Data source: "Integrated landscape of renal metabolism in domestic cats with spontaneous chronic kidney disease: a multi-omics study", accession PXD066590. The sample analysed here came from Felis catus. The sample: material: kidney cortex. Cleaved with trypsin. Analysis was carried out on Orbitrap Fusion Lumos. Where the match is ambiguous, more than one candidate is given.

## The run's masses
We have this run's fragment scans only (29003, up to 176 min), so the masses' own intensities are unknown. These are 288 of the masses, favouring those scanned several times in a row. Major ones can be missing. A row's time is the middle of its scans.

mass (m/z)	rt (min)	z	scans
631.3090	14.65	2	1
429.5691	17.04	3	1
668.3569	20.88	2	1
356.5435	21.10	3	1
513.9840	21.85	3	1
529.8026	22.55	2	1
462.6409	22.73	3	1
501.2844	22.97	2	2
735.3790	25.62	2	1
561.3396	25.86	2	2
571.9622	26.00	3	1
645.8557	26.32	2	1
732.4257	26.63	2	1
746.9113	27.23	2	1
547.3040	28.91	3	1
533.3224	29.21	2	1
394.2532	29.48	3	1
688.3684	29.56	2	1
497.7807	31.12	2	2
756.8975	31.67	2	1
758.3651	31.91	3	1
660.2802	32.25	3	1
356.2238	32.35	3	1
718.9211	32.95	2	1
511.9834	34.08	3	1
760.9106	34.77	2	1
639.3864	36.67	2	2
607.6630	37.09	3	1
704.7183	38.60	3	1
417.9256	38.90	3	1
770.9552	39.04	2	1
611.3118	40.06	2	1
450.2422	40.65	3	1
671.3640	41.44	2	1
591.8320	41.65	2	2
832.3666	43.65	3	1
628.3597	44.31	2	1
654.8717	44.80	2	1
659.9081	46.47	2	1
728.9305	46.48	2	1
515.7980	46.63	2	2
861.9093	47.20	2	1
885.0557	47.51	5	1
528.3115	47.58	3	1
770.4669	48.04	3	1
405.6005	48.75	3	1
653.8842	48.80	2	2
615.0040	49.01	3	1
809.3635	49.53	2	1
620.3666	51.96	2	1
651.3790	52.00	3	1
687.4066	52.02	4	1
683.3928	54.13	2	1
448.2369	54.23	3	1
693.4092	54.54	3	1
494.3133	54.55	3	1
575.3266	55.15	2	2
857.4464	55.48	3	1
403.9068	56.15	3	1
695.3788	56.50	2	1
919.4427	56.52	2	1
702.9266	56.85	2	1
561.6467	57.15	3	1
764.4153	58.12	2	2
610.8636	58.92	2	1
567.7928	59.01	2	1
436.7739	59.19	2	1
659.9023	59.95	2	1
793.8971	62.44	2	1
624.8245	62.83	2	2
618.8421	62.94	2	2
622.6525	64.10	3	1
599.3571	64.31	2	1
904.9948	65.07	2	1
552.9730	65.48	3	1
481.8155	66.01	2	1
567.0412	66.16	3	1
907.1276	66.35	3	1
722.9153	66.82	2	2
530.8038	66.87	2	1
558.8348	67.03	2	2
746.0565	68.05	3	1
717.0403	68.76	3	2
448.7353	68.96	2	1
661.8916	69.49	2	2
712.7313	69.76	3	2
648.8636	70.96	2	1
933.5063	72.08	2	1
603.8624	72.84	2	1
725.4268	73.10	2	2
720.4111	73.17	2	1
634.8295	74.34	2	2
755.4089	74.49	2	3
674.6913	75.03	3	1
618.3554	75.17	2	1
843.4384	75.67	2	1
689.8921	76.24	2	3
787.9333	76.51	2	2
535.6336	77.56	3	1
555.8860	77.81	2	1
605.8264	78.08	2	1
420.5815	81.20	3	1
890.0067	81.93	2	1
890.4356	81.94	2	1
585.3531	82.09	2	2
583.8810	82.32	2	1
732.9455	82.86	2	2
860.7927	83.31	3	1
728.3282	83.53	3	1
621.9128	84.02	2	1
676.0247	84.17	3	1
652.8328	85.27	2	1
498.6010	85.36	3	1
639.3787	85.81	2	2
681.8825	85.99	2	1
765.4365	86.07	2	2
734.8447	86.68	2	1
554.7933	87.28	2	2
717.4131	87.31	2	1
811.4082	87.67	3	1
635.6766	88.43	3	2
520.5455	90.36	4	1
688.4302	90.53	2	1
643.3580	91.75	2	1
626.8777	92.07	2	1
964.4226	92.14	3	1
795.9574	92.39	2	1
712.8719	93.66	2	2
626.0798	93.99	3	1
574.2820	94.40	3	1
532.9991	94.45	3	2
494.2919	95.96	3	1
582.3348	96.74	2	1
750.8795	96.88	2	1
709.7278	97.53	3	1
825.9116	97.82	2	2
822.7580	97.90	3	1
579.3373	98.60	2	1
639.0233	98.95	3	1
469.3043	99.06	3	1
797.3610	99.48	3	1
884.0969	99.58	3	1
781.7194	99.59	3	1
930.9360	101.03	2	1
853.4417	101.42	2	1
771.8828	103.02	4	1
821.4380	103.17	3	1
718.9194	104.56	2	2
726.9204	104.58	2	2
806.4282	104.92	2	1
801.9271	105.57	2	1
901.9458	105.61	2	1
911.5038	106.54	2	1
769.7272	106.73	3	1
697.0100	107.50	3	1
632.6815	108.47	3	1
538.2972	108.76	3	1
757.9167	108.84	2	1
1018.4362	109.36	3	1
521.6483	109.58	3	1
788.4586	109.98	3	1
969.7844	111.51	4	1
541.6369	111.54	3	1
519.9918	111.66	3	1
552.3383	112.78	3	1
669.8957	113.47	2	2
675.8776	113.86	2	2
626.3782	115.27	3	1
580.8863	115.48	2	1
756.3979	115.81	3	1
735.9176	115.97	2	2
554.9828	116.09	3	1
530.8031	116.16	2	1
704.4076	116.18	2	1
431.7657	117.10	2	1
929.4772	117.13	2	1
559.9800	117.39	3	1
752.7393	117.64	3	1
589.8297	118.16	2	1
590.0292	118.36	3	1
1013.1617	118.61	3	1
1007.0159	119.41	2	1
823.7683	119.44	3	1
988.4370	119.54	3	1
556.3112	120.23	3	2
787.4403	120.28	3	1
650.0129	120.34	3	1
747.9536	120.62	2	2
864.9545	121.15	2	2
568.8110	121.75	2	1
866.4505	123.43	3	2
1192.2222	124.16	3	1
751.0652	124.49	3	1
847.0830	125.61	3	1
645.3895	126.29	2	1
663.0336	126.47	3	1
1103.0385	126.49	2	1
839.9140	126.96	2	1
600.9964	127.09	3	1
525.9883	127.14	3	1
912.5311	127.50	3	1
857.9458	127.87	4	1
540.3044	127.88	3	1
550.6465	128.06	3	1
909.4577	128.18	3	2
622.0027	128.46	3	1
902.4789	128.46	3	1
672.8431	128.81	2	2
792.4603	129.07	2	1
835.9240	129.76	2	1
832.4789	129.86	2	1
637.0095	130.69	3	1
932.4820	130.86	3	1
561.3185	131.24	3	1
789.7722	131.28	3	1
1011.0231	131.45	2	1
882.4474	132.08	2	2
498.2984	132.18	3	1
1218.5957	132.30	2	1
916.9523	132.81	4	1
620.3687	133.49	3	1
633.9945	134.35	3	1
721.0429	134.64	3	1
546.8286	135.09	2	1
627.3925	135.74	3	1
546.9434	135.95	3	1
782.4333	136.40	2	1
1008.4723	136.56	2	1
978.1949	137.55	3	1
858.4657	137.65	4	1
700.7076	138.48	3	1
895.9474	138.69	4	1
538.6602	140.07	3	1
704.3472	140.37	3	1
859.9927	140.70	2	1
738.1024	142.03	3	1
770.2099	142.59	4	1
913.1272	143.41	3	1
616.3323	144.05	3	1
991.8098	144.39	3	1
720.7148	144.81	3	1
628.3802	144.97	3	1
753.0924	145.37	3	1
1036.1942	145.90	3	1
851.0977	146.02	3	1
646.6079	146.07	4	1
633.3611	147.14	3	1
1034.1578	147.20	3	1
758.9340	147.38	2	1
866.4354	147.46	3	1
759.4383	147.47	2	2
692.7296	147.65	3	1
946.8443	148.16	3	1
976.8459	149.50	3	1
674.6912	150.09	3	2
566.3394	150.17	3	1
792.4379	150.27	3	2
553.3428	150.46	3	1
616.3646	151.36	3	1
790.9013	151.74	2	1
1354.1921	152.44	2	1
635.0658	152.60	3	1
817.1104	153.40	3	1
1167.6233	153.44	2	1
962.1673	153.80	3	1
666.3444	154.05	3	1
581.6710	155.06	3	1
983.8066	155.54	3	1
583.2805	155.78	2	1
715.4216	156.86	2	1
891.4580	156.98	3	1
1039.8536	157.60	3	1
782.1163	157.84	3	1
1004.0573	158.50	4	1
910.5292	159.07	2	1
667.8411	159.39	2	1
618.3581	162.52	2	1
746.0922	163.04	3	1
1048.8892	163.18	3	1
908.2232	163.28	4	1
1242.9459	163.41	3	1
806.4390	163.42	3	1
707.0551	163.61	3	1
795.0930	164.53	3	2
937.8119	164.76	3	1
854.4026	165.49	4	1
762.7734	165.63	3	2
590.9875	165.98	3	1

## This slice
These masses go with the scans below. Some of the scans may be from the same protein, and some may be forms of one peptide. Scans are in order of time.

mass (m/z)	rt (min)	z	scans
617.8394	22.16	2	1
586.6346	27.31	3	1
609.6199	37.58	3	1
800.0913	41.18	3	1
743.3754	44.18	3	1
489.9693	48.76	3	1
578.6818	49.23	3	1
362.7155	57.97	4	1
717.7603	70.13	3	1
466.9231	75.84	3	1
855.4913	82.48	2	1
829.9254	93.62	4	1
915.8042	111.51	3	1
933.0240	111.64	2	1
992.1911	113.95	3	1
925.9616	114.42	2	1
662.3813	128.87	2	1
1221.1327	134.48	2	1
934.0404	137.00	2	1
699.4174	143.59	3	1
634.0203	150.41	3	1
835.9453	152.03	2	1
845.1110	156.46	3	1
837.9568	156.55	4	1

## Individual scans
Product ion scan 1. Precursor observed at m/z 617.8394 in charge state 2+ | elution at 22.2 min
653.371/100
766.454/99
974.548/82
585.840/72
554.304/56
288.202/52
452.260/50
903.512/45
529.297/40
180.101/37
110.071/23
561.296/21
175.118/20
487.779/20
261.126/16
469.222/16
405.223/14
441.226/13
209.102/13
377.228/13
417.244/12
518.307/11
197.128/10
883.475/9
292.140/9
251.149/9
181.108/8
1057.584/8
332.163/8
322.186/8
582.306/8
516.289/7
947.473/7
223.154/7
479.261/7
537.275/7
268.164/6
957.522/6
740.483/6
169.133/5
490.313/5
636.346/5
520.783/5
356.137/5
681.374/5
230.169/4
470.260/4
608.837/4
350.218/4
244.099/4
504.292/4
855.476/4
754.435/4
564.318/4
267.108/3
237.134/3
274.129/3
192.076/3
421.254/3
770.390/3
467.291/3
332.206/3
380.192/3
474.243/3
Labelled peaks: [(175.118, "y1 +R"), (288.202, "y2 +L"), (417.244, "y3 +E"), (554.304, "y4 +H"), (653.371, "y5 +V"), (766.454, "y6 +L"), (903.512, "y7 +H"), (452.260, "y7²⁺"), (974.548, "y8 +A"), (487.779, "y8²⁺"), (561.296, "y9²⁺ +M(+15.99)"), (261.126, "b2 +IM(+15.99)"), (332.163, "b3 +A"), (469.222, "b4 +H"), (582.306, "b5 +L"), (681.374, "b6 +V"), (947.473, "b8 +HE"), (474.243, "b8²⁺"), (537.275, "y4-NH3"), (636.346, "y5-NH3"), (957.522, "y8-NH3"), (479.261, "y8-NH3²⁺"), (1057.584, "y9-CH4SO"), (529.297, "y9-CH4SO²⁺"), (197.128, "b2-CH4SO"), (268.164, "b3-CH4SO"), (405.223, "b4-CH4SO"), (518.307, "b5-CH4SO"), (754.435, "b7-CH4SO"), (883.475, "b8-CH4SO"), (441.226, "a4"), (585.840, "prec-CH4SO²⁺"), (608.837, "prec-H2O²⁺"), (181.108, "AH-CO internal"), (209.102, "AH internal"), (223.154, "HL-CO internal"), (237.134, "VH internal"), (251.149, "HL internal"), (267.108, "HE internal"), (322.186, "AHL internal"), (350.218, "HLV internal"), (356.137, "M(+15.99)AH internal"), (380.192, "HEL internal"), (421.254, "AHLV internal"), (110.071, "imm H")]
Proposed sequence: IM(+15.99)AHLVHELR (confidence 99%)
Source protein: Acetyl-CoA acyltransferase 2 (ACAA2, A0ABI7Y556)

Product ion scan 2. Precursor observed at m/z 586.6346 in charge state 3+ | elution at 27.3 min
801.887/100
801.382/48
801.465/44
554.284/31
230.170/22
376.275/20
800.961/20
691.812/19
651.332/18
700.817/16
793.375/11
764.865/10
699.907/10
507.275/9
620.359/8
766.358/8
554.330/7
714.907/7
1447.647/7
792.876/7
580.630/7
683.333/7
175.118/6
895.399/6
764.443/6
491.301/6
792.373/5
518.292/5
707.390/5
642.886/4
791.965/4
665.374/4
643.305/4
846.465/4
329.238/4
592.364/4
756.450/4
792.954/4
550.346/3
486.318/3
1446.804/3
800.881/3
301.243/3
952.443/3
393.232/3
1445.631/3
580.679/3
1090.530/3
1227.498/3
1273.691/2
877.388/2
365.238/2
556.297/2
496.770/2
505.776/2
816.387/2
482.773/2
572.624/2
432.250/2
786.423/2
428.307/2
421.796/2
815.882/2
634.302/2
Labelled peaks: [(376.275, "y1 +K(+229.16)"), (491.301, "y2 +D"), (651.332, "y3 +C(+57.02)"), (766.358, "y4 +D"), (895.399, "y5 +E"), (683.333, "y9²⁺"), (393.232, "b1 +(+229.16)-Y"), (507.275, "b2 +N"), (620.359, "b3 +I"), (707.390, "b4 +S"), (432.250, "b5²⁺ +R"), (496.770, "b6²⁺ +E"), (554.284, "b7²⁺ +D"), (634.302, "b8²⁺ +C(+57.02)"), (691.812, "b9²⁺ +D"), (877.388, "y5-H2O"), (846.465, "b5-NH3"), (1090.530, "b7-NH3"), (365.238, "a1"), (592.364, "a3"), (580.630, "prec-H2O³⁺"), (230.170, "whole tag")]
Proposed sequence: (+229.16)-YNISREDC(+57.02)DK(+229.16) (confidence 99%)
Source protein: Acetyl-CoA acyltransferase 2 (ACAA2, A0ABI7Y556)

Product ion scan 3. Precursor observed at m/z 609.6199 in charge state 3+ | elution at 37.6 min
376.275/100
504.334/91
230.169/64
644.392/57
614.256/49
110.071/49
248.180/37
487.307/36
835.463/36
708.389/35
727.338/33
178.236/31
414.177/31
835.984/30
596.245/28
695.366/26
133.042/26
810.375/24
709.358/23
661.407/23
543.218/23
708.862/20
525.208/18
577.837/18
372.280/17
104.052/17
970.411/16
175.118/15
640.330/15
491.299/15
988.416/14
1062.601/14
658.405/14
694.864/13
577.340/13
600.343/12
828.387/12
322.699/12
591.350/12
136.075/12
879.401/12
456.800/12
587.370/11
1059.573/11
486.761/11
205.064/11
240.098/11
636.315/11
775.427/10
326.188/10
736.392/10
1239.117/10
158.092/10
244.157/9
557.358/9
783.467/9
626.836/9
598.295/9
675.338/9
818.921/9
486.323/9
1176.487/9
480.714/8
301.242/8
Labelled peaks: [(376.275, "y1 +K(+229.16)"), (504.334, "y2 +Q"), (326.188, "y3²⁺ +M(+15.99)"), (708.389, "y4 +G"), (414.177, "b3 +EFH"), (543.218, "b4 +E"), (614.256, "b5 +A"), (727.338, "b6 +I"), (828.387, "b7 +T"), (988.416, "b8 +C(+57.02)"), (1176.487, "b10 +MG"), (486.323, "y2-H2O"), (487.307, "y2-NH3"), (244.157, "y2-NH3²⁺"), (587.370, "y3-CH4SO"), (644.392, "y4-CH4SO"), (775.427, "y5-CH4SO"), (598.295, "y8-H2O²⁺"), (525.208, "b4-H2O"), (596.245, "b5-H2O"), (810.375, "b7-H2O"), (970.411, "b8-H2O"), (205.064, "GM(+15.99) internal"), (104.052, "imm M"), (110.071, "imm H"), (133.042, "imm C(cam)"), (230.169, "whole tag")]
Proposed sequence: EFHEAITC(+57.02)MGM(+15.99)QK(+229.16) (confidence 99%)
Source protein: Alpha-1-acid glycoprotein (ORM1, A0ABI7WZE4)

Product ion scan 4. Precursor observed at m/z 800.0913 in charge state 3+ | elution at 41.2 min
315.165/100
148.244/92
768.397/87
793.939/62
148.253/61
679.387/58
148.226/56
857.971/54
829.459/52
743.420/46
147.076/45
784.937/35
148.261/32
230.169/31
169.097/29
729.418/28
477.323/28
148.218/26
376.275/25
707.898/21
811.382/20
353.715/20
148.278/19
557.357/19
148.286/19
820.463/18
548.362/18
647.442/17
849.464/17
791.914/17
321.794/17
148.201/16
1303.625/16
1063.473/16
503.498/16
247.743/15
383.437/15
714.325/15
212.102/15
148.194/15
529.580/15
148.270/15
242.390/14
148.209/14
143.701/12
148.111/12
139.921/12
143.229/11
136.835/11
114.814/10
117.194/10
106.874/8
Labelled peaks: [(147.076, "y1 +Q"), (315.165, "y3 +PA"), (557.357, "b6²⁺"), (679.387, "b8²⁺ +EN(+0.98)"), (707.898, "b9²⁺ +G"), (743.420, "b10²⁺ +A"), (793.939, "b11²⁺ +T"), (829.459, "b12²⁺ +A"), (857.971, "b13²⁺ +G"), (784.937, "b11-H2O²⁺"), (849.464, "b13-NH3²⁺"), (212.102, "GPG internal"), (230.169, "whole tag")]
Proposed sequence: (+229.16)-ISK(+229.16)TPQEN(+0.98)GATAGPGSQPAQ (confidence 85%)
Source protein: 1-acylglycerol-3-phosphate O-acyltransferase (AGPAT2, A0ABI8A931)

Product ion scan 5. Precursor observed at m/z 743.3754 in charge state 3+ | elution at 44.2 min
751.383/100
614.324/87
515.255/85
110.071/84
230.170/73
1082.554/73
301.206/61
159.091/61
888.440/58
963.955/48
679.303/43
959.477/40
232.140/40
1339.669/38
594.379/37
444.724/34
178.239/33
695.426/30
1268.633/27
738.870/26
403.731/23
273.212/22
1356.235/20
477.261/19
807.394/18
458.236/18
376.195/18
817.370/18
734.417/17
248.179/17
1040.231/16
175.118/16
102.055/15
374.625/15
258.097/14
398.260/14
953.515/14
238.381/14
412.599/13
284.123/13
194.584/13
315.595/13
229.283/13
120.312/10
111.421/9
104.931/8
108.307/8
Labelled peaks: [(175.118, "y1 +R"), (232.140, "y2 +G"), (458.236, "y4 +PE"), (515.255, "y5 +G"), (614.324, "y6 +V"), (751.383, "y7 +H"), (376.195, "y7²⁺"), (888.440, "y8 +H"), (444.724, "y8²⁺"), (959.477, "y9 +A"), (817.370, "y14²⁺"), (963.955, "y17²⁺ +PPV"), (301.206, "b1 +(+229.16)-A"), (398.260, "b2 +P"), (594.379, "b4 +PV"), (695.426, "b5 +T"), (953.515, "b7 +EE"), (1082.554, "b8 +E"), (1268.633, "b9 +W"), (1339.669, "b10 +A"), (738.870, "b11²⁺ +H"), (807.394, "b12²⁺ +H"), (273.212, "a1"), (284.123, "GPE internal"), (102.055, "imm E"), (110.071, "imm H"), (159.091, "imm W"), (230.170, "whole tag")]
Proposed sequence: (+229.16)-APPVTEEEWAHHVGPEGR at M+1 (confidence 99%)
Source protein: Rab-GAP TBC domain-containing protein (TBC1D17, A0ABI7Z545)

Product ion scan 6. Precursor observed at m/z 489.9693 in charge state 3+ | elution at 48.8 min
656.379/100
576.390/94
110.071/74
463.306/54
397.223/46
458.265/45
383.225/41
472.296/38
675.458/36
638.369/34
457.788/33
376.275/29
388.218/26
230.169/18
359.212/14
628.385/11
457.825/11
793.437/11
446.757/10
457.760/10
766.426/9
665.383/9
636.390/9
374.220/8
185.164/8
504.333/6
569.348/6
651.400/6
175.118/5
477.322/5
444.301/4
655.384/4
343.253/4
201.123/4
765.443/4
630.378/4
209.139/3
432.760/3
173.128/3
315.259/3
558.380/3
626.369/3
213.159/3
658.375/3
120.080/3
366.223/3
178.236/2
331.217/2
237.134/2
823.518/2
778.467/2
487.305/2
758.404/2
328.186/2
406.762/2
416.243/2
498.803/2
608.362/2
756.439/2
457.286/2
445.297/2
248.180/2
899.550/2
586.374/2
Labelled peaks: [(376.275, "y1 +K(+229.16)"), (463.306, "y2 +S"), (576.390, "y3 +L"), (675.458, "y4 +V"), (406.762, "y5²⁺ +H"), (899.550, "y6 +S"), (498.803, "y7²⁺ +P"), (359.212, "b1 +(+229.16)-E"), (472.296, "b2 +I"), (569.348, "b3 +P"), (656.379, "b4 +S"), (793.437, "b5 +H"), (397.223, "b5²⁺"), (446.757, "b6²⁺ +V"), (445.297, "y2-H2O"), (558.380, "y3-H2O"), (638.369, "b4-H2O"), (388.218, "b5-H2O²⁺"), (331.217, "a1"), (444.301, "a2"), (628.385, "a4"), (765.443, "a5"), (173.128, "LS-CO internal"), (185.164, "VL-CO internal"), (201.123, "LS internal"), (209.139, "HV-CO internal"), (213.159, "VL internal"), (237.134, "HV internal"), (110.071, "imm H"), (230.169, "whole tag")]
Proposed sequence: (+229.16)-EIPSHVLSK(+229.16) (confidence 99%)
Source protein: Elongin-C (TCEB1, F8V3I9)

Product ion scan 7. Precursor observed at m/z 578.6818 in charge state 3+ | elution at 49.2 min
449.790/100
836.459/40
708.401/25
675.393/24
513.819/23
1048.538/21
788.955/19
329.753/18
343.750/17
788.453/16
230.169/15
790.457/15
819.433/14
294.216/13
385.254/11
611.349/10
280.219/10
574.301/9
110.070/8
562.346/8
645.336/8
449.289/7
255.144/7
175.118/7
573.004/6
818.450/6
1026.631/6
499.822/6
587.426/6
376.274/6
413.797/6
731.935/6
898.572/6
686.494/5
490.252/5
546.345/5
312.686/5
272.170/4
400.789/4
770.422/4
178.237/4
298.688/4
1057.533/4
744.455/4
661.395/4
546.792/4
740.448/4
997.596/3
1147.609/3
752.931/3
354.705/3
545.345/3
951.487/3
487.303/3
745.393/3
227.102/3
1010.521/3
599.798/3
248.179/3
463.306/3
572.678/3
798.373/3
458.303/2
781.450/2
Labelled peaks: [(175.118, "y1 +R"), (272.170, "y2 +P"), (385.254, "y3 +L"), (611.349, "y5 +PE"), (708.401, "y6 +P"), (354.705, "y6²⁺"), (836.459, "y7 +Q"), (951.487, "y8 +D"), (1048.538, "y9 +P"), (1147.609, "y10 +V"), (574.301, "y10²⁺"), (587.426, "b1 +(+229.16)-K(+229.16)"), (294.216, "b1²⁺"), (686.494, "b2 +V"), (343.750, "b2²⁺"), (898.572, "b4 +PD"), (449.790, "b4²⁺"), (1026.631, "b5 +Q"), (513.819, "b5²⁺"), (562.346, "b6²⁺ +P"), (675.393, "b8²⁺ +PE"), (731.935, "b9²⁺ +L"), (255.144, "y2-NH3"), (818.450, "y7-H2O"), (819.433, "y7-NH3"), (572.678, "prec-H2O³⁺"), (573.004, "prec-NH3³⁺"), (227.102, "PE internal"), (230.169, "whole tag")]
Proposed sequence: (+229.16)-K(+229.16)VPDQPPELPR (confidence 99%)
Source protein: Nucleobindin-1 (NUCB1, A0ABI8A8E5)

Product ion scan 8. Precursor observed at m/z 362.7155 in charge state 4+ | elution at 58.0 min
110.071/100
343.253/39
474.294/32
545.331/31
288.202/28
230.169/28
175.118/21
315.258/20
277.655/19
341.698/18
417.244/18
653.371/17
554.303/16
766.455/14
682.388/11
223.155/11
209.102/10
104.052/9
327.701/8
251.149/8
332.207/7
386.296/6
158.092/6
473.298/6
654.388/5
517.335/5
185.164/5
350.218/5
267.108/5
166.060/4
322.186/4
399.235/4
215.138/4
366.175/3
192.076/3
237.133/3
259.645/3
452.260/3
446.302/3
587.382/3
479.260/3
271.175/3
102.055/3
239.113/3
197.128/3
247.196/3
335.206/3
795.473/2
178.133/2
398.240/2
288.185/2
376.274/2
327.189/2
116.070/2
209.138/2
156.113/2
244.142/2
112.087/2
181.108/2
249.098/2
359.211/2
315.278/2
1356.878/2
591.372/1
Against scan 1, the neutral mass is about 213.17 Da heavier. Shared peaks include scan 1's y1, y2, y3, y4, y5, y6 and y7²⁺. Moved by the same mass: scan 1's b2 to 474.294, b3 to 545.331, b4 to 682.388, b5 to 795.473.
Labelled peaks: [(175.118, "y1 +R"), (288.202, "y2 +L"), (417.244, "y3 +E"), (554.303, "y4 +H"), (277.655, "y4²⁺"), (653.371, "y5 +V"), (327.189, "y5²⁺"), (766.455, "y6 +L"), (452.260, "y7²⁺ +H"), (343.253, "b1 +(+229.16)-I"), (474.294, "b2 +M"), (545.331, "b3 +A"), (682.388, "b4 +H"), (341.698, "b4²⁺"), (795.473, "b5 +L"), (398.240, "b5²⁺"), (158.092, "y1-NH3"), (271.175, "y2-NH3"), (399.235, "y3-H2O"), (315.258, "a1"), (446.302, "a2"), (517.335, "a3"), (181.108, "AH-CO internal"), (209.102, "AH internal"), (209.138, "VH-CO internal"), (223.155, "HL-CO internal"), (237.133, "VH internal"), (239.113, "HE-CO internal"), (249.098, "HE-H2O internal"), (251.149, "HL internal"), (267.108, "HE internal"), (322.186, "AHL internal"), (350.218, "HLV internal"), (366.175, "VHE internal"), (479.260, "LVHE internal"), (102.055, "imm E"), (104.052, "imm M"), (110.071, "imm H"), (112.087, "imm R-NH3"), (230.169, "whole tag")]
Proposed sequence: (+229.16)-IMAHLVHELR (confidence 99%)
Source protein: Acetyl-CoA acyltransferase 2 (ACAA2, A0ABI7Y556)

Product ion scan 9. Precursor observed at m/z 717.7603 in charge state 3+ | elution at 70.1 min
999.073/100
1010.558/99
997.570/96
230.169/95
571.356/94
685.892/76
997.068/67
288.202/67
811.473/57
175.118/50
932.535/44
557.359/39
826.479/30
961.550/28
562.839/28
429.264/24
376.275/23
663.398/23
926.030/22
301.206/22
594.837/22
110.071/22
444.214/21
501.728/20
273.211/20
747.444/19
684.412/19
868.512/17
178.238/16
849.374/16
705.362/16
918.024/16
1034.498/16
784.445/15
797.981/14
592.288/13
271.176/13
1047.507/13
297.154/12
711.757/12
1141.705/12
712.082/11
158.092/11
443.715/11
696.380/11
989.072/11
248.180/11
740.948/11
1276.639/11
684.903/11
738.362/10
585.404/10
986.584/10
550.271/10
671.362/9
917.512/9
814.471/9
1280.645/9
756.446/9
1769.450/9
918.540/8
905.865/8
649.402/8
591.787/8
Labelled peaks: [(175.118, "y1 +R"), (288.202, "y2 +L"), (826.479, "y7"), (1010.558, "y9 +PS"), (684.412, "y10²⁺ +K(+229.16)"), (740.948, "y11²⁺ +L"), (797.981, "y13²⁺ +GG"), (926.030, "y16²⁺ +QAG"), (301.206, "b1 +(+229.16)-A"), (429.264, "b2 +Q"), (671.362, "b6"), (784.445, "b7 +L"), (1141.705, "b8 +K(+229.16)"), (571.356, "b8²⁺"), (663.398, "b10²⁺ +PS"), (747.444, "b12²⁺ +PA"), (811.473, "b13²⁺ +Q"), (932.535, "b15²⁺ +LE"), (989.072, "b16²⁺ +L"), (158.092, "y1-NH3"), (271.176, "y2-NH3"), (917.512, "y16-NH3²⁺"), (562.839, "b8-NH3²⁺"), (273.211, "a1"), (711.757, "prec-H2O³⁺"), (712.082, "prec-NH3³⁺"), (297.154, "PAQ internal"), (230.169, "whole tag")]
Proposed sequence: (+229.16)-AQAGGGLK(+229.16)PSPAQLELR (confidence 99%)
Source protein: Pyridoxal kinase (PDXK, A0ABI7XNQ4)

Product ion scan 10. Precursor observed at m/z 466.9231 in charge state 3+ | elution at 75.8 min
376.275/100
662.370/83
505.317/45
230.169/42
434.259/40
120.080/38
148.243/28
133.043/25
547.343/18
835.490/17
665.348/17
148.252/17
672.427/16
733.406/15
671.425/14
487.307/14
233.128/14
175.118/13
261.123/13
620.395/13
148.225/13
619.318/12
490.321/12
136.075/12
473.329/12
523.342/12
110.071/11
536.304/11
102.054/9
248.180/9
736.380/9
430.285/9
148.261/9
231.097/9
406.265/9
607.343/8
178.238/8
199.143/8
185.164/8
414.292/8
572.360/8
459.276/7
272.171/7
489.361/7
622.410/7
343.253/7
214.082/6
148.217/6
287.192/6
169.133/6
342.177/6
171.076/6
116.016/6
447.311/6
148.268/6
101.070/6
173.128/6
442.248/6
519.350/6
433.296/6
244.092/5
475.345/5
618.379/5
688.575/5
Labelled peaks: [(376.275, "y1 +K(+229.16)"), (505.317, "y2 +E"), (665.348, "y3 +C(+57.02)"), (736.380, "y4 +A"), (287.192, "b1 +(+229.16)-G"), (434.259, "b2 +F"), (547.343, "b3 +L"), (662.370, "b4 +D"), (733.406, "b5 +A"), (487.307, "y2-H2O"), (406.265, "a2"), (519.350, "a3"), (102.054, "imm E"), (120.080, "imm F"), (133.043, "imm C(cam)"), (230.169, "whole tag")]
Proposed sequence: (+229.16)-GFLDAC(+57.02)EK(+229.16) at M+1 (confidence 99%)
Source protein: Elongation factor G, mitochondrial (GFM1, A0ABI7WXX5)

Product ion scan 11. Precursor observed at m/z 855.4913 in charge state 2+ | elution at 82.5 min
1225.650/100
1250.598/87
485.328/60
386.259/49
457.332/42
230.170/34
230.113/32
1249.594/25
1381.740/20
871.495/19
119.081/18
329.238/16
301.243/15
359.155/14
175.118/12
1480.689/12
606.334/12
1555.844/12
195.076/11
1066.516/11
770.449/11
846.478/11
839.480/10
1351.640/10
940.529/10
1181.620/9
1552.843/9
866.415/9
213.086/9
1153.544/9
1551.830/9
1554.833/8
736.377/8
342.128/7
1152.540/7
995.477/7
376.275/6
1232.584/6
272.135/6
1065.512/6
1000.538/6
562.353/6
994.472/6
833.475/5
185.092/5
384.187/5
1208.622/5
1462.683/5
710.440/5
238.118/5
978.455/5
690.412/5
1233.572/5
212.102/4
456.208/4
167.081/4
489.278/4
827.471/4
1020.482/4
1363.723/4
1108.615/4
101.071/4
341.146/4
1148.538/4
Labelled peaks: [(175.118, "y1 +R"), (489.278, "y4 +TVN"), (770.449, "y7 +PAL"), (871.495, "y8 +T"), (1000.538, "y9 +E"), (1225.650, "y11 +PQ"), (1381.740, "y13 +GV"), (329.238, "b1 +(+229.16)-V"), (386.259, "b2 +G"), (485.328, "b3 +V"), (710.440, "b5 +PQ"), (839.480, "b6 +E"), (940.529, "b7 +T"), (1108.615, "b9 +PA"), (272.135, "y2-NH3"), (1208.622, "y11-NH3"), (1363.723, "y13-H2O"), (301.243, "a1"), (457.332, "a3"), (846.478, "prec-H2O²⁺"), (341.146, "QET-H2O internal"), (359.155, "QET internal"), (456.208, "PQET internal"), (101.071, "imm Q"), (230.170, "whole tag")]
Proposed sequence: (+229.16)-VGVPQETPALTVNR (confidence 99%)
Source protein: Acetyl-CoA acyltransferase 2 (ACAA2, A0ABI7Y556)

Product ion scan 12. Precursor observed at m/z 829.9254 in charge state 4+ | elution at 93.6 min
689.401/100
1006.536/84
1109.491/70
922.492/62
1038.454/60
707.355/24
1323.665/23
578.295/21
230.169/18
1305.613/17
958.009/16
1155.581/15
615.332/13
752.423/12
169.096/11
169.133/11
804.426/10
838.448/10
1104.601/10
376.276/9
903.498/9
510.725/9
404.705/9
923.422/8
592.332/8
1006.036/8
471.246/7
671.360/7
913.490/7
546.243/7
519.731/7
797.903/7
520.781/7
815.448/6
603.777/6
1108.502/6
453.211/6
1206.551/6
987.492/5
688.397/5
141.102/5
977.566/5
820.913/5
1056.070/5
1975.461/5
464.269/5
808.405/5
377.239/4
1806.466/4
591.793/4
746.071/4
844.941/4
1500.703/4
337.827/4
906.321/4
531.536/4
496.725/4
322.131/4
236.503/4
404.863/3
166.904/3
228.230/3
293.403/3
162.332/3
Labelled peaks: [(376.276, "y1 +K(+229.16)"), (689.401, "y4 +PSE"), (804.426, "y5 +D"), (903.498, "y6 +V"), (688.397, "y8²⁺ +K(+229.16)D"), (752.423, "y9²⁺ +Q"), (838.448, "y11²⁺ +GD"), (922.492, "y13²⁺ +PA"), (615.332, "y13³⁺"), (958.009, "y14²⁺ +A"), (1006.536, "y15²⁺ +P"), (671.360, "y15³⁺"), (1056.070, "y16²⁺ +V"), (1104.601, "y17²⁺ +P"), (377.239, "b1 +(+229.16)-F"), (464.269, "b2 +S"), (592.332, "b3 +Q"), (707.355, "b4 +D"), (808.405, "b5 +T"), (923.422, "b6 +D"), (1038.454, "b7 +D"), (1109.491, "b8 +A"), (1206.551, "b9 +P"), (1305.613, "b10 +V"), (913.490, "y13-H2O²⁺"), (141.102, "AP-CO internal"), (169.096, "AP internal"), (230.169, "whole tag")]
Proposed sequence: (+229.16)-FSQDTDDAPVPAPAGDQK(+229.16)DVDPSEK(+229.16) (confidence 99%)
Source protein: Nucleobindin-1 (NUCB1, A0ABI8A8E5)

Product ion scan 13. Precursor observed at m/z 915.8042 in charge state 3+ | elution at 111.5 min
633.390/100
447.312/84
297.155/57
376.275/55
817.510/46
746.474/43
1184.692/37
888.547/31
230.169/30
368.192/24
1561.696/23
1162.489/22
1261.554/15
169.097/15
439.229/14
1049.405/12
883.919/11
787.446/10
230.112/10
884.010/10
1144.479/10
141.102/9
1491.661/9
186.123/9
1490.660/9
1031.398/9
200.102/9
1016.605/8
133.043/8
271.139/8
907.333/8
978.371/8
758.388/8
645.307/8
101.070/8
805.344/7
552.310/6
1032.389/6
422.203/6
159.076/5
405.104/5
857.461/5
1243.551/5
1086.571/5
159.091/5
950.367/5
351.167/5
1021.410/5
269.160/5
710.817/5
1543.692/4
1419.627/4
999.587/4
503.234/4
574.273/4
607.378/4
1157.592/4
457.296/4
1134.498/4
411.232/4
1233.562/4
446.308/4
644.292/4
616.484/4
Labelled peaks: [(376.275, "y1 +K(+229.16)"), (447.312, "y2 +A"), (633.390, "y3 +W"), (746.474, "y4 +L"), (817.510, "y5 +A"), (888.547, "y6 +A"), (1016.605, "y7 +Q"), (1184.692, "y9 +PA"), (405.104, "b3 +EDC(+57.02)"), (907.333, "b8"), (978.371, "b9 +A"), (1049.405, "b10 +A"), (1162.489, "b11 +L"), (1261.554, "b12 +V"), (1419.627, "b14 +TG"), (1490.660, "b15 +A"), (1561.696, "b16 +A"), (999.587, "y7-NH3"), (1031.398, "b10-H2O"), (1032.389, "b10-NH3"), (1144.479, "b11-H2O"), (1243.551, "b12-H2O"), (1543.692, "b16-H2O"), (1021.410, "a10"), (1134.498, "a11"), (1233.562, "a12"), (141.102, "AP-CO internal"), (159.076, "TG internal"), (169.097, "AP internal"), (200.102, "AQ internal"), (230.112, "TGA internal"), (271.139, "AQA internal"), (297.155, "PAQ internal"), (368.192, "APAQ internal"), (439.229, "PAQAA internal"), (503.234, "PGPNH internal"), (552.310, "PAQAAL internal"), (574.273, "PGPNHA internal"), (101.070, "imm Q"), (133.043, "imm C(cam)"), (159.091, "imm W"), (230.169, "whole tag"), (1491.661, "b15 M+1")]
Proposed sequence: EDC(+57.02)PGPNHAALVTGAAPAQAALWAK(+229.16) (confidence 99%)
Source protein: Nicotinate-nucleotide pyrophosphorylase [carboxylating] (QPRT, A0ABI8AAB2)

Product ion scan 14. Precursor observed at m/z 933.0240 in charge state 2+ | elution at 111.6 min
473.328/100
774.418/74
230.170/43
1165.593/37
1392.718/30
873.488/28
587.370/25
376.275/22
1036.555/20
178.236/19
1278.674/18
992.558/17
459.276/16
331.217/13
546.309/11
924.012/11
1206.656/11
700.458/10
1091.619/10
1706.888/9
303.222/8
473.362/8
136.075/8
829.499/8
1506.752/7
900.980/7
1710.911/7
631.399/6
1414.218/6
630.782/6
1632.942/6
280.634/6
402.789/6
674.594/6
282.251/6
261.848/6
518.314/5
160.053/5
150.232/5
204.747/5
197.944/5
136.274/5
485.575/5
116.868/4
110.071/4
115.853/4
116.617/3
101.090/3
Labelled peaks: [(376.275, "y1 +K(+229.16)"), (473.328, "y2 +P"), (587.370, "y3 +N"), (700.458, "y4 +L"), (829.499, "y5 +E"), (992.558, "y6 +Y"), (1091.619, "y7 +V"), (1206.656, "y8 +D"), (331.217, "b1 +(+229.16)-T"), (459.276, "b2 +Q"), (546.309, "b3 +S"), (774.418, "b5 +LD"), (873.488, "b6 +V"), (1036.555, "b7 +Y"), (1165.593, "b8 +E"), (1278.674, "b9 +L"), (1392.718, "b10 +N"), (303.222, "a1"), (518.314, "a3"), (924.012, "prec-H2O²⁺"), (136.075, "imm Y"), (230.170, "whole tag")]
Proposed sequence: (+229.16)-TQSLDVYELNPK(+229.16) (confidence 99%)
Source protein: Acid ceramidase (ASAH1, A0ABI7WUS1)

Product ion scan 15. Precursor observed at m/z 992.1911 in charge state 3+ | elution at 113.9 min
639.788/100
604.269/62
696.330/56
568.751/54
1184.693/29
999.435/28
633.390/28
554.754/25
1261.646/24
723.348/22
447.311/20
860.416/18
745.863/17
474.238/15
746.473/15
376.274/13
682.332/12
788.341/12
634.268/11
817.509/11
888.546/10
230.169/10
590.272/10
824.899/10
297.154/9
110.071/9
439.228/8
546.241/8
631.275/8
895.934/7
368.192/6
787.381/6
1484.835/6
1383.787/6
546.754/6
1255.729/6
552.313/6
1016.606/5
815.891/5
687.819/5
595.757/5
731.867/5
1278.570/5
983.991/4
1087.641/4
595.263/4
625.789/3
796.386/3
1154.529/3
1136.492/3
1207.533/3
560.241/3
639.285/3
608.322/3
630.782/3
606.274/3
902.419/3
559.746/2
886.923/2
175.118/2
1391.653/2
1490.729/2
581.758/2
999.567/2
Against scan 13, the neutral mass is about 229.16 Da heavier. The peaks in common include that scan's y1, y2, y3, y4, y5, y6, y7 and y9. Moved by the same mass: that scan's b3 to 634.268, b8 to 1136.492, b9 to 1207.533, b10 to 1278.570, b11 to 1391.653.
Labelled peaks: [(376.274, "y1 +K(+229.16)"), (447.311, "y2 +A"), (633.390, "y3 +W"), (746.473, "y4 +L"), (817.509, "y5 +A"), (888.546, "y6 +A"), (1016.606, "y7 +Q"), (1087.641, "y8 +A"), (1184.693, "y9 +P"), (1255.729, "y10 +A"), (1383.787, "y12 +GA"), (1484.835, "y13 +T"), (474.238, "b2 +(+229.16)-ED"), (634.268, "b3 +C(+57.02)"), (788.341, "b5 +PG"), (999.435, "b7 +PN"), (1136.492, "b8 +H"), (568.751, "b8²⁺"), (1207.533, "b9 +A"), (604.269, "b9²⁺"), (1278.570, "b10 +A"), (639.788, "b10²⁺"), (1391.653, "b11 +L"), (696.330, "b11²⁺"), (1490.729, "b12 +V"), (745.863, "b12²⁺"), (796.386, "b13²⁺ +T"), (824.899, "b14²⁺ +G"), (860.416, "b15²⁺ +A"), (895.934, "b16²⁺ +A"), (559.746, "b8-H2O²⁺"), (560.241, "b8-NH3²⁺"), (595.263, "b9-H2O²⁺"), (595.757, "b9-NH3²⁺"), (630.782, "b10-H2O²⁺"), (631.275, "b10-NH3²⁺"), (687.819, "b11-NH3²⁺"), (787.381, "b13-H2O²⁺"), (815.891, "b14-H2O²⁺"), (886.923, "b16-H2O²⁺"), (606.274, "a3"), (297.154, "PAQ internal"), (368.192, "APAQ internal"), (439.228, "PAQAA internal"), (552.313, "PAQAAL internal"), (110.071, "imm H"), (230.169, "whole tag")]
Proposed sequence: (+229.16)-EDC(+57.02)PGPNHAALVTGAAPAQAALWAK(+229.16) (confidence 99%)
Source protein: Nicotinate-nucleotide pyrophosphorylase [carboxylating] (QPRT, A0ABI8AAB2)

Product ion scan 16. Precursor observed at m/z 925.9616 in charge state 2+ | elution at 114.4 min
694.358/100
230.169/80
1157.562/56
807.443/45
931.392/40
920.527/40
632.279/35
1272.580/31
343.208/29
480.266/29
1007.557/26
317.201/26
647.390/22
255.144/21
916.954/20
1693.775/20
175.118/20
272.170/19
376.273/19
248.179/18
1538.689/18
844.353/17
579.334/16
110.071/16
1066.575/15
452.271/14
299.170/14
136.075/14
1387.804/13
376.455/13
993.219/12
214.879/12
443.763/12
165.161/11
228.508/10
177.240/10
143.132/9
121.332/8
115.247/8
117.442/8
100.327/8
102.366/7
Labelled peaks: [(175.118, "y1 +R"), (272.170, "y2 +P"), (343.208, "y3 +A"), (632.279, "y5 +C(+57.02)E"), (844.353, "y7 +PD"), (931.392, "y8 +S"), (1157.562, "y10 +LI"), (1272.580, "y11 +D"), (317.201, "b1 +(+229.16)-S"), (480.266, "b2 +Y"), (579.334, "b3 +V"), (694.358, "b4 +D"), (807.443, "b5 +L"), (920.527, "b6 +I"), (1007.557, "b7 +S"), (255.144, "y2-NH3"), (452.271, "a2"), (916.954, "prec-H2O²⁺"), (136.075, "imm Y"), (230.169, "whole tag")]
Proposed sequence: (+229.16)-SYVDLISPDC(+57.02)EAPR (confidence 99%)
Source protein: Transcobalamin-2 (TCN2, A0ABI7ZV98)

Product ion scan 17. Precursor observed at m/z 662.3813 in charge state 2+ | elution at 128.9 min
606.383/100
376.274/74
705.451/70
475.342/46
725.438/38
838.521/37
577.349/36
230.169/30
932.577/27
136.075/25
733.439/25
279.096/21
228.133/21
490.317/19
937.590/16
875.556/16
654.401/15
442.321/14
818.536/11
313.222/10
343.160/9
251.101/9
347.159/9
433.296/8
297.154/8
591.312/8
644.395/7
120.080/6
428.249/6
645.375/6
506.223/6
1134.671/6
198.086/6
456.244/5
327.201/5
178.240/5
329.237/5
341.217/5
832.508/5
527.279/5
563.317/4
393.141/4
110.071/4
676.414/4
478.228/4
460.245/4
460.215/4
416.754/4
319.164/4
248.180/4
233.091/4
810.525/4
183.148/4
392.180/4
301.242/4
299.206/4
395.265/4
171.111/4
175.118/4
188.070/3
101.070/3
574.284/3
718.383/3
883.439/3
Labelled peaks: [(376.274, "y1 +K(+229.16)"), (475.342, "y2 +V"), (606.383, "y3 +M"), (705.451, "y4 +V"), (818.536, "y5 +L"), (875.556, "y6 +G"), (932.577, "y7 +G"), (279.096, "b2 +YD"), (392.180, "b3 +L"), (506.223, "b5 +GG"), (251.101, "a2"), (478.228, "a5"), (171.111, "LG internal"), (228.133, "LGG internal"), (327.201, "GGLV internal"), (341.217, "LGGL internal"), (343.160, "DLGG internal"), (136.075, "imm Y"), (230.169, "whole tag")]
Proposed sequence: YDLGGLVMVK(+229.16) (confidence 99%)
Source protein: Nicotinate-nucleotide pyrophosphorylase [carboxylating] (QPRT, A0ABI8AAB2)

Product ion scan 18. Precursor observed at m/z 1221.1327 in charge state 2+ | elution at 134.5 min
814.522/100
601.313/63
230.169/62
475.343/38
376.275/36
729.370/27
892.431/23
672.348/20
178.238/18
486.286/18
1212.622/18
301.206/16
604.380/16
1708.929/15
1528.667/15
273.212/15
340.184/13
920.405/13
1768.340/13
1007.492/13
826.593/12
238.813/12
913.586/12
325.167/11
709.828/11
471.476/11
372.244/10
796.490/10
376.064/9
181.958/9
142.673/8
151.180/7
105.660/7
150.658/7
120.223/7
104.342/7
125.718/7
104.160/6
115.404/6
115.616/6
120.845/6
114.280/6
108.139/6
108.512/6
Labelled peaks: [(376.275, "y1 +K(+229.16)"), (475.343, "y2 +V"), (604.380, "y3 +E"), (814.522, "y5 +PI"), (913.586, "y6 +V"), (301.206, "b1 +(+229.16)-A"), (372.244, "b2 +A"), (486.286, "b3 +N"), (601.313, "b4 +D"), (672.348, "b5 +A"), (729.370, "b6 +G"), (892.431, "b7 +Y"), (273.212, "a1"), (340.184, "PIE internal"), (230.169, "whole tag")]
Proposed sequence: (+229.16)-AANDAGYFNNEMVPIEVK(+229.16) at M+1 (confidence 95%)
Source protein: Acetyl-CoA acyltransferase 2 (ACAA2, A0ABI7Y556)

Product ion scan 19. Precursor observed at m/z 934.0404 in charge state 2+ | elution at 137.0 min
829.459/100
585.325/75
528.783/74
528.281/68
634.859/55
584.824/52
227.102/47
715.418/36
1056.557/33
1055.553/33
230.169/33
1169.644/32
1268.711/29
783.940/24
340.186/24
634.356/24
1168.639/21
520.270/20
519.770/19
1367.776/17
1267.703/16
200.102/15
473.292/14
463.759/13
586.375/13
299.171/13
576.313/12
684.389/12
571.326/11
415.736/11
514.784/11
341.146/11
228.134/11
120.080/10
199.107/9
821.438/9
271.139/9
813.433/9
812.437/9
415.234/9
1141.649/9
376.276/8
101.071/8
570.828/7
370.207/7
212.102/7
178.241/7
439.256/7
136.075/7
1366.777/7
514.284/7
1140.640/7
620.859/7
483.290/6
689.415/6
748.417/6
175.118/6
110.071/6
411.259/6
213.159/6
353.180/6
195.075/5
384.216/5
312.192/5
Labelled peaks: [(473.292, "b2 +K(+229.16)D"), (586.375, "b3 +I"), (715.418, "b4 +E"), (829.459, "b5 +N"), (1055.553, "b7 +PE"), (528.281, "b7²⁺"), (1168.639, "b8 +I"), (584.824, "b8²⁺"), (1267.703, "b9 +V"), (634.356, "b9²⁺"), (1366.777, "b10 +V"), (213.159, "y2-H2O"), (812.437, "b5-NH3"), (519.770, "b7-NH3²⁺"), (576.313, "b8-NH3²⁺"), (1140.640, "a8"), (271.139, "QAA internal"), (299.171, "VQA internal"), (340.186, "PEI internal"), (341.146, "ENP internal"), (370.207, "VQAA internal"), (439.256, "PEIV internal"), (101.071, "imm Q"), (230.169, "whole tag"), (520.270, "b7-NH3²⁺ M+1"), (528.783, "b7²⁺ M+1"), (813.433, "b5-NH3 M+1"), (1056.557, "b7 M+1"), (1141.649, "a8 M+1")]
Proposed sequence: K(+229.16)DIENPEIVVQAAVL (confidence 85%); else (+229.16)-KDIENPEIVVQAAVL (confidence 5%)
Source protein: Pyridoxal kinase (PDXK, A0ABI7XNQ4)

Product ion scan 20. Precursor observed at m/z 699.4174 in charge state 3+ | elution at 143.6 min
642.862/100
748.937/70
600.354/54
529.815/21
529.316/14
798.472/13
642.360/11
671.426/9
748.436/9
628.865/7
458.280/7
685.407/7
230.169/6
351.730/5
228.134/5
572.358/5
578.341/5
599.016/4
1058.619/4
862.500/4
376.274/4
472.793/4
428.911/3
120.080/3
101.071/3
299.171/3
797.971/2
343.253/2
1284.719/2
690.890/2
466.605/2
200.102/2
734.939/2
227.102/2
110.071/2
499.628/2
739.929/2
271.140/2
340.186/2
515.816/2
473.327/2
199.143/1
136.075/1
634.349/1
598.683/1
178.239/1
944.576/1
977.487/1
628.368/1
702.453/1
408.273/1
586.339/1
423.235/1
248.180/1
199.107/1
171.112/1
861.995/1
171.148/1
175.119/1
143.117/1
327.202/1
Relative to scan 19, this peptide measures about 229.16 Da heavier. Shifted by that mass, divided by the ion's charge: scan 19's b2 to 702.453, b4 to 944.576, b5 to 1058.619, b7 to 1284.719, b7²⁺ to 642.862.
Labelled peaks: [(702.453, "b2 +(+229.16)-K(+229.16)D"), (351.730, "b2²⁺"), (408.273, "b3²⁺ +I"), (944.576, "b4 +E"), (472.793, "b4²⁺"), (1058.619, "b5 +N"), (529.815, "b5²⁺"), (578.341, "b6²⁺ +P"), (1284.719, "b7 +E"), (642.862, "b7²⁺"), (748.937, "b9²⁺ +IV"), (798.472, "b10²⁺ +V"), (862.500, "b11²⁺ +Q"), (634.349, "b7-NH3²⁺"), (690.890, "b8-NH3²⁺"), (739.929, "b9-H2O²⁺"), (143.117, "AV-CO internal"), (171.112, "AV internal"), (171.148, "VV-CO internal"), (199.107, "PE-CO internal"), (199.143, "VV internal"), (200.102, "QA internal"), (227.102, "PE internal"), (228.134, "VQ internal"), (271.140, "QAA internal"), (299.171, "VQA internal"), (327.202, "VVQ internal"), (340.186, "PEI internal"), (101.071, "imm Q"), (230.169, "whole tag")]
Proposed sequence: (+229.16)-K(+229.16)DIENPEIVVQAAVL (confidence 99%)
Source protein: Pyridoxal kinase (PDXK, A0ABI7XNQ4)

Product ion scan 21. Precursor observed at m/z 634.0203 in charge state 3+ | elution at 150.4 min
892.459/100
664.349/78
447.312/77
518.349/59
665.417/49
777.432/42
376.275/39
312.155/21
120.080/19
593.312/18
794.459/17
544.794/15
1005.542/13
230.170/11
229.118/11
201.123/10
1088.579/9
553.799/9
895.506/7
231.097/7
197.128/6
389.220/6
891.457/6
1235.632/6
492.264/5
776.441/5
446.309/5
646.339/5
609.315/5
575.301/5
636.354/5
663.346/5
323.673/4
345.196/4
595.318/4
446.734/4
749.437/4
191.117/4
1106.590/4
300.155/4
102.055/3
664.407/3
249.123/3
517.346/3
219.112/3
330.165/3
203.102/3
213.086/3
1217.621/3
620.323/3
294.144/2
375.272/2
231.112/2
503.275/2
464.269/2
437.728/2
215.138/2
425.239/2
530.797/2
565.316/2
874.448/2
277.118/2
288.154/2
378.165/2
Labelled peaks: [(376.275, "y1 +K(+229.16)"), (447.312, "y2 +A"), (518.349, "y3 +A"), (665.417, "y4 +F"), (794.459, "y5 +E"), (895.506, "y6 +T"), (345.196, "b1 +(+229.16)-D"), (492.264, "b2 +F"), (593.312, "b3 +T"), (664.349, "b4 +A"), (777.432, "b5 +I"), (892.459, "b6 +D"), (1005.542, "b7 +L"), (1106.590, "b8 +T"), (1235.632, "b9 +E"), (389.220, "y5-NH3²⁺"), (553.799, "y8-NH3²⁺"), (575.301, "b3-H2O"), (646.339, "b4-H2O"), (874.448, "b6-H2O"), (1088.579, "b8-H2O"), (1217.621, "b9-H2O"), (464.269, "a2"), (565.316, "a3"), (636.354, "a4"), (749.437, "a5"), (191.117, "FA-CO internal"), (197.128, "LT-H2O internal"), (201.123, "ID-CO internal"), (203.102, "TE-CO internal"), (213.086, "TE-H2O internal"), (215.138, "LT internal"), (219.112, "FA internal"), (229.118, "ID internal"), (231.097, "TE internal"), (231.112, "FT-H2O internal"), (249.123, "FT internal"), (277.118, "EF internal"), (300.155, "AID internal"), (312.155, "DLT-H2O internal"), (330.165, "DLT internal"), (378.165, "TEF internal"), (102.055, "imm E"), (120.080, "imm F"), (230.170, "whole tag")]
Proposed sequence: (+229.16)-DFTAIDLTEFAAK(+229.16) (confidence 99%)
Source protein: Acetyl-CoA acyltransferase 2 (ACAA2, A0ABI7Y556)

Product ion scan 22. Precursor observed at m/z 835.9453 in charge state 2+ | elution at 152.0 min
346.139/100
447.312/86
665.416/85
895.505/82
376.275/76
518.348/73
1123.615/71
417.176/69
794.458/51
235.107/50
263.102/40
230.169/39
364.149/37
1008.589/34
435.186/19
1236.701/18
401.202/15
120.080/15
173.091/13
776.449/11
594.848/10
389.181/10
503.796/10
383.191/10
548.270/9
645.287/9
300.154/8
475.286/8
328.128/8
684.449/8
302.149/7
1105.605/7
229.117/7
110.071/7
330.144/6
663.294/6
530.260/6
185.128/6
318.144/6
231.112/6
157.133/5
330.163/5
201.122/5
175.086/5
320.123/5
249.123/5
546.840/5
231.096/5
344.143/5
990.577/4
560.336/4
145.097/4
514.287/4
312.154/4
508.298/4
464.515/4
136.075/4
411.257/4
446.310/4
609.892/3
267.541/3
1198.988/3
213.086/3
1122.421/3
Against scan 21, the neutral mass is about 229.16 Da lighter. Recurring here: scan 21's y1, y2, y3, y4, y5 and y6. Shifted by that mass: scan 21's b2 to 263.102, b3 to 364.149, b4 to 435.186, b5 to 548.270, b6 to 663.294.
Labelled peaks: [(376.275, "y1 +K(+229.16)"), (447.312, "y2 +A"), (518.348, "y3 +A"), (665.416, "y4 +F"), (794.458, "y5 +E"), (895.505, "y6 +T"), (1008.589, "y7 +L"), (1123.615, "y8 +D"), (1236.701, "y9 +I"), (263.102, "b2 +DF"), (364.149, "b3 +T"), (435.186, "b4 +A"), (548.270, "b5 +I"), (663.294, "b6 +D"), (776.449, "y5-H2O"), (990.577, "y7-H2O"), (1105.605, "y8-H2O"), (346.139, "b3-H2O"), (417.176, "b4-H2O"), (530.260, "b5-H2O"), (645.287, "b6-H2O"), (235.107, "a2"), (145.097, "TA-CO internal"), (157.133, "AI-CO internal"), (173.091, "TA internal"), (185.128, "AI internal"), (201.122, "ID-CO internal"), (213.086, "TE-H2O internal"), (229.117, "ID internal"), (231.096, "TE internal"), (231.112, "FT-H2O internal"), (249.123, "FT internal"), (300.154, "AID internal"), (312.154, "DLT-H2O internal"), (330.163, "DLT internal"), (401.202, "TAID internal"), (120.080, "imm F"), (230.169, "whole tag")]
Proposed sequence: DFTAIDLTEFAAK(+229.16) (confidence 99%)
Source protein: Acetyl-CoA acyltransferase 2 (ACAA2, A0ABI7Y556)

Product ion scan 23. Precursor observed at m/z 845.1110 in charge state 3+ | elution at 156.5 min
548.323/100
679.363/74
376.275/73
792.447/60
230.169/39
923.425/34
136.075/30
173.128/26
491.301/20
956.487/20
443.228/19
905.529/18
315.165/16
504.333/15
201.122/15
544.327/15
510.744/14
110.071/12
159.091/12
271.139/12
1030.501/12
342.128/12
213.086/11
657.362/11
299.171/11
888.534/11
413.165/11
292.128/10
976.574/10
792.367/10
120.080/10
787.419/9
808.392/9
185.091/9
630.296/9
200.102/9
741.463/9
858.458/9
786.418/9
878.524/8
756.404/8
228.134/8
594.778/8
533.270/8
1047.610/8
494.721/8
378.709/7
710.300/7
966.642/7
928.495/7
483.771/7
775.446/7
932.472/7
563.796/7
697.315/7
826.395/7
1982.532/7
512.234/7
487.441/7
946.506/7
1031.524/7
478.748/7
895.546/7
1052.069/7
Labelled peaks: [(376.275, "y1 +K(+229.16)"), (491.301, "y2 +D"), (548.323, "y3 +G"), (679.363, "y4 +M"), (792.447, "y5 +L"), (905.529, "y6 +I"), (976.574, "y7 +A"), (1047.610, "y8 +A"), (201.122, "b2 +SI"), (315.165, "b3 +N"), (826.395, "b8"), (710.300, "b7-NH3"), (173.128, "a2"), (185.091, "PD-CO internal"), (200.102, "QA internal"), (213.086, "PD internal"), (228.134, "IN internal"), (271.139, "QAA internal"), (292.128, "AYG internal"), (299.171, "AVQ internal"), (342.128, "PDE internal"), (413.165, "PDEA internal"), (512.234, "PDEAV internal"), (136.075, "imm Y"), (230.169, "whole tag")]
Proposed sequence: SINPDEAVAYGAAVQAAILMGDK(+229.16) (confidence 99%)
Source protein: Heat shock protein family A (Hsp70) member 1B (LOC105260573, A0ABI7Y0D6)

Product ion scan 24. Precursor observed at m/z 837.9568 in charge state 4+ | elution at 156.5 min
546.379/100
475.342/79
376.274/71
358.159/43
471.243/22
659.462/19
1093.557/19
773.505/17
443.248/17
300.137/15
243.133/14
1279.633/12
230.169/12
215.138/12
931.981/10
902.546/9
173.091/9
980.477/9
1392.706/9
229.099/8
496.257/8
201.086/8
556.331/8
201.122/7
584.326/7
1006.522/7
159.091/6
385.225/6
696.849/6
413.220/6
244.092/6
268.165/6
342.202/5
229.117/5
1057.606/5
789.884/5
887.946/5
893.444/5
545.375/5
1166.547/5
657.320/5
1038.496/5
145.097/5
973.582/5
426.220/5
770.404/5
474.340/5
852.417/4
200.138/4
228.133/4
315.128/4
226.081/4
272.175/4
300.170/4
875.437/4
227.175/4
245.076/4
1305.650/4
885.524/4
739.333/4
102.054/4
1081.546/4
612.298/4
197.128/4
Labelled peaks: [(376.274, "y1 +K(+229.16)"), (475.342, "y2 +V"), (546.379, "y3 +A"), (659.462, "y4 +L"), (773.505, "y5 +N"), (902.546, "y6 +E"), (973.582, "y7 +A"), (243.133, "b2 +LE"), (358.159, "b3 +D"), (471.243, "b4 +I"), (584.326, "b5 +L"), (770.404, "b6 +W"), (875.437, "b15²⁺"), (931.981, "b16²⁺ +L"), (1081.546, "b19²⁺ +PMA"), (885.524, "y6-NH3"), (1057.606, "y8-NH3"), (215.138, "a2"), (443.248, "a4"), (556.331, "a5"), (145.097, "TA-CO internal"), (173.091, "TA internal"), (200.138, "NL-CO internal"), (201.086, "AE internal"), (201.122, "DI-CO internal"), (227.175, "IL internal"), (228.133, "NL internal"), (229.099, "PM internal"), (229.117, "DI internal"), (244.092, "DQ internal"), (245.076, "ED internal"), (272.175, "LW-CO internal"), (300.137, "PMA internal"), (300.170, "LW internal"), (315.128, "AEN internal"), (342.202, "DIL internal"), (413.220, "LPMA internal"), (102.054, "imm E"), (159.091, "imm W"), (230.169, "whole tag")]
Proposed sequence: LEDILWSGLTDQHIQLPMAITAENLAVK(+229.16) (confidence 99%)
Source protein: Acetyl-CoA acyltransferase 2 (ACAA2, A0ABI7Y556)

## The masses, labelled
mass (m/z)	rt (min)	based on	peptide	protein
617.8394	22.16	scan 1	IM(+15.99)AHLVHELR	ACAA2
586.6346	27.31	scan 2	(+229.16)-YNISREDC(+57.02)DK(+229.16)	ACAA2
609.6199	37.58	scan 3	EFHEAITC(+57.02)MGM(+15.99)QK(+229.16)	ORM1
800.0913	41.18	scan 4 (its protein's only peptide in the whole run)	(+229.16)-ISK(+229.16)TPQEN(+0.98)GATAGPGSQPAQ	AGPAT2 (rests on one peptide)
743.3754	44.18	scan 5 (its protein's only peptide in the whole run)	(+229.16)-APPVTEEEWAHHVGPEGR at M+1	TBC1D17 (rests on one peptide)
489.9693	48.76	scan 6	(+229.16)-EIPSHVLSK(+229.16)	TCEB1
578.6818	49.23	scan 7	(+229.16)-K(+229.16)VPDQPPELPR	NUCB1
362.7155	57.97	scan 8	(+229.16)-IMAHLVHELR	ACAA2
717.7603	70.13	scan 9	(+229.16)-AQAGGGLK(+229.16)PSPAQLELR	PDXK
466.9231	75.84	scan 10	(+229.16)-GFLDAC(+57.02)EK(+229.16) at M+1	GFM1
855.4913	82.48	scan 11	(+229.16)-VGVPQETPALTVNR	ACAA2
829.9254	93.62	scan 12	(+229.16)-FSQDTDDAPVPAPAGDQK(+229.16)DVDPSEK(+229.16)	NUCB1
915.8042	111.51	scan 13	EDC(+57.02)PGPNHAALVTGAAPAQAALWAK(+229.16)	QPRT
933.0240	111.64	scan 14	(+229.16)-TQSLDVYELNPK(+229.16)	ASAH1
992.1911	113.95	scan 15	(+229.16)-EDC(+57.02)PGPNHAALVTGAAPAQAALWAK(+229.16)	QPRT
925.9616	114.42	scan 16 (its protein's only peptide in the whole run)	(+229.16)-SYVDLISPDC(+57.02)EAPR	TCN2 (rests on one peptide)
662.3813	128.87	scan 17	YDLGGLVMVK(+229.16)	QPRT
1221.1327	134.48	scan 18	(+229.16)-AANDAGYFNNEMVPIEVK(+229.16) at M+1	ACAA2
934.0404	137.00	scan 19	K(+229.16)DIENPEIVVQAAVL (site uncertain)	PDXK
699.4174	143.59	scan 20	(+229.16)-K(+229.16)DIENPEIVVQAAVL	PDXK
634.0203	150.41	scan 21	(+229.16)-DFTAIDLTEFAAK(+229.16)	ACAA2
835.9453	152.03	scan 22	DFTAIDLTEFAAK(+229.16)	ACAA2
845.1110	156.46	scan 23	SINPDEAVAYGAAVQAAILMGDK(+229.16)	Heat shock protein family A (Hsp70) member 1B (A0ABI7Y0D6)
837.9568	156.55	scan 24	LEDILWSGLTDQHIQLPMAITAENLAVK(+229.16)	ACAA2

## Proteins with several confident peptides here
- Scans 1, 2, 8, 11, 18, 21, 22 and 24: 6 peptides of Acetyl-CoA acyltransferase 2 (ACAA2, A0ABI7Y556). These scans cover residues 26-38, 77-90, 144-181, 192-209 and 361-370 of its 397 residues.
- Scans 7 and 12: 2 peptides of Nucleobindin-1 (NUCB1, A0ABI8A8E5). These scans cover residues 423-458 of its 464 residues.
- Scans 9, 19 and 20: 2 peptides of Pyridoxal kinase (PDXK, A0ABI7XNQ4). These scans cover residues 276-292 and 298-312 of its 312 residues.
- Scans 13, 15 and 17: 2 peptides of Nicotinate-nucleotide pyrophosphorylase [carboxylating] (QPRT, A0ABI8AAB2). These scans cover residues 30-54 and 167-176 of its 304 residues.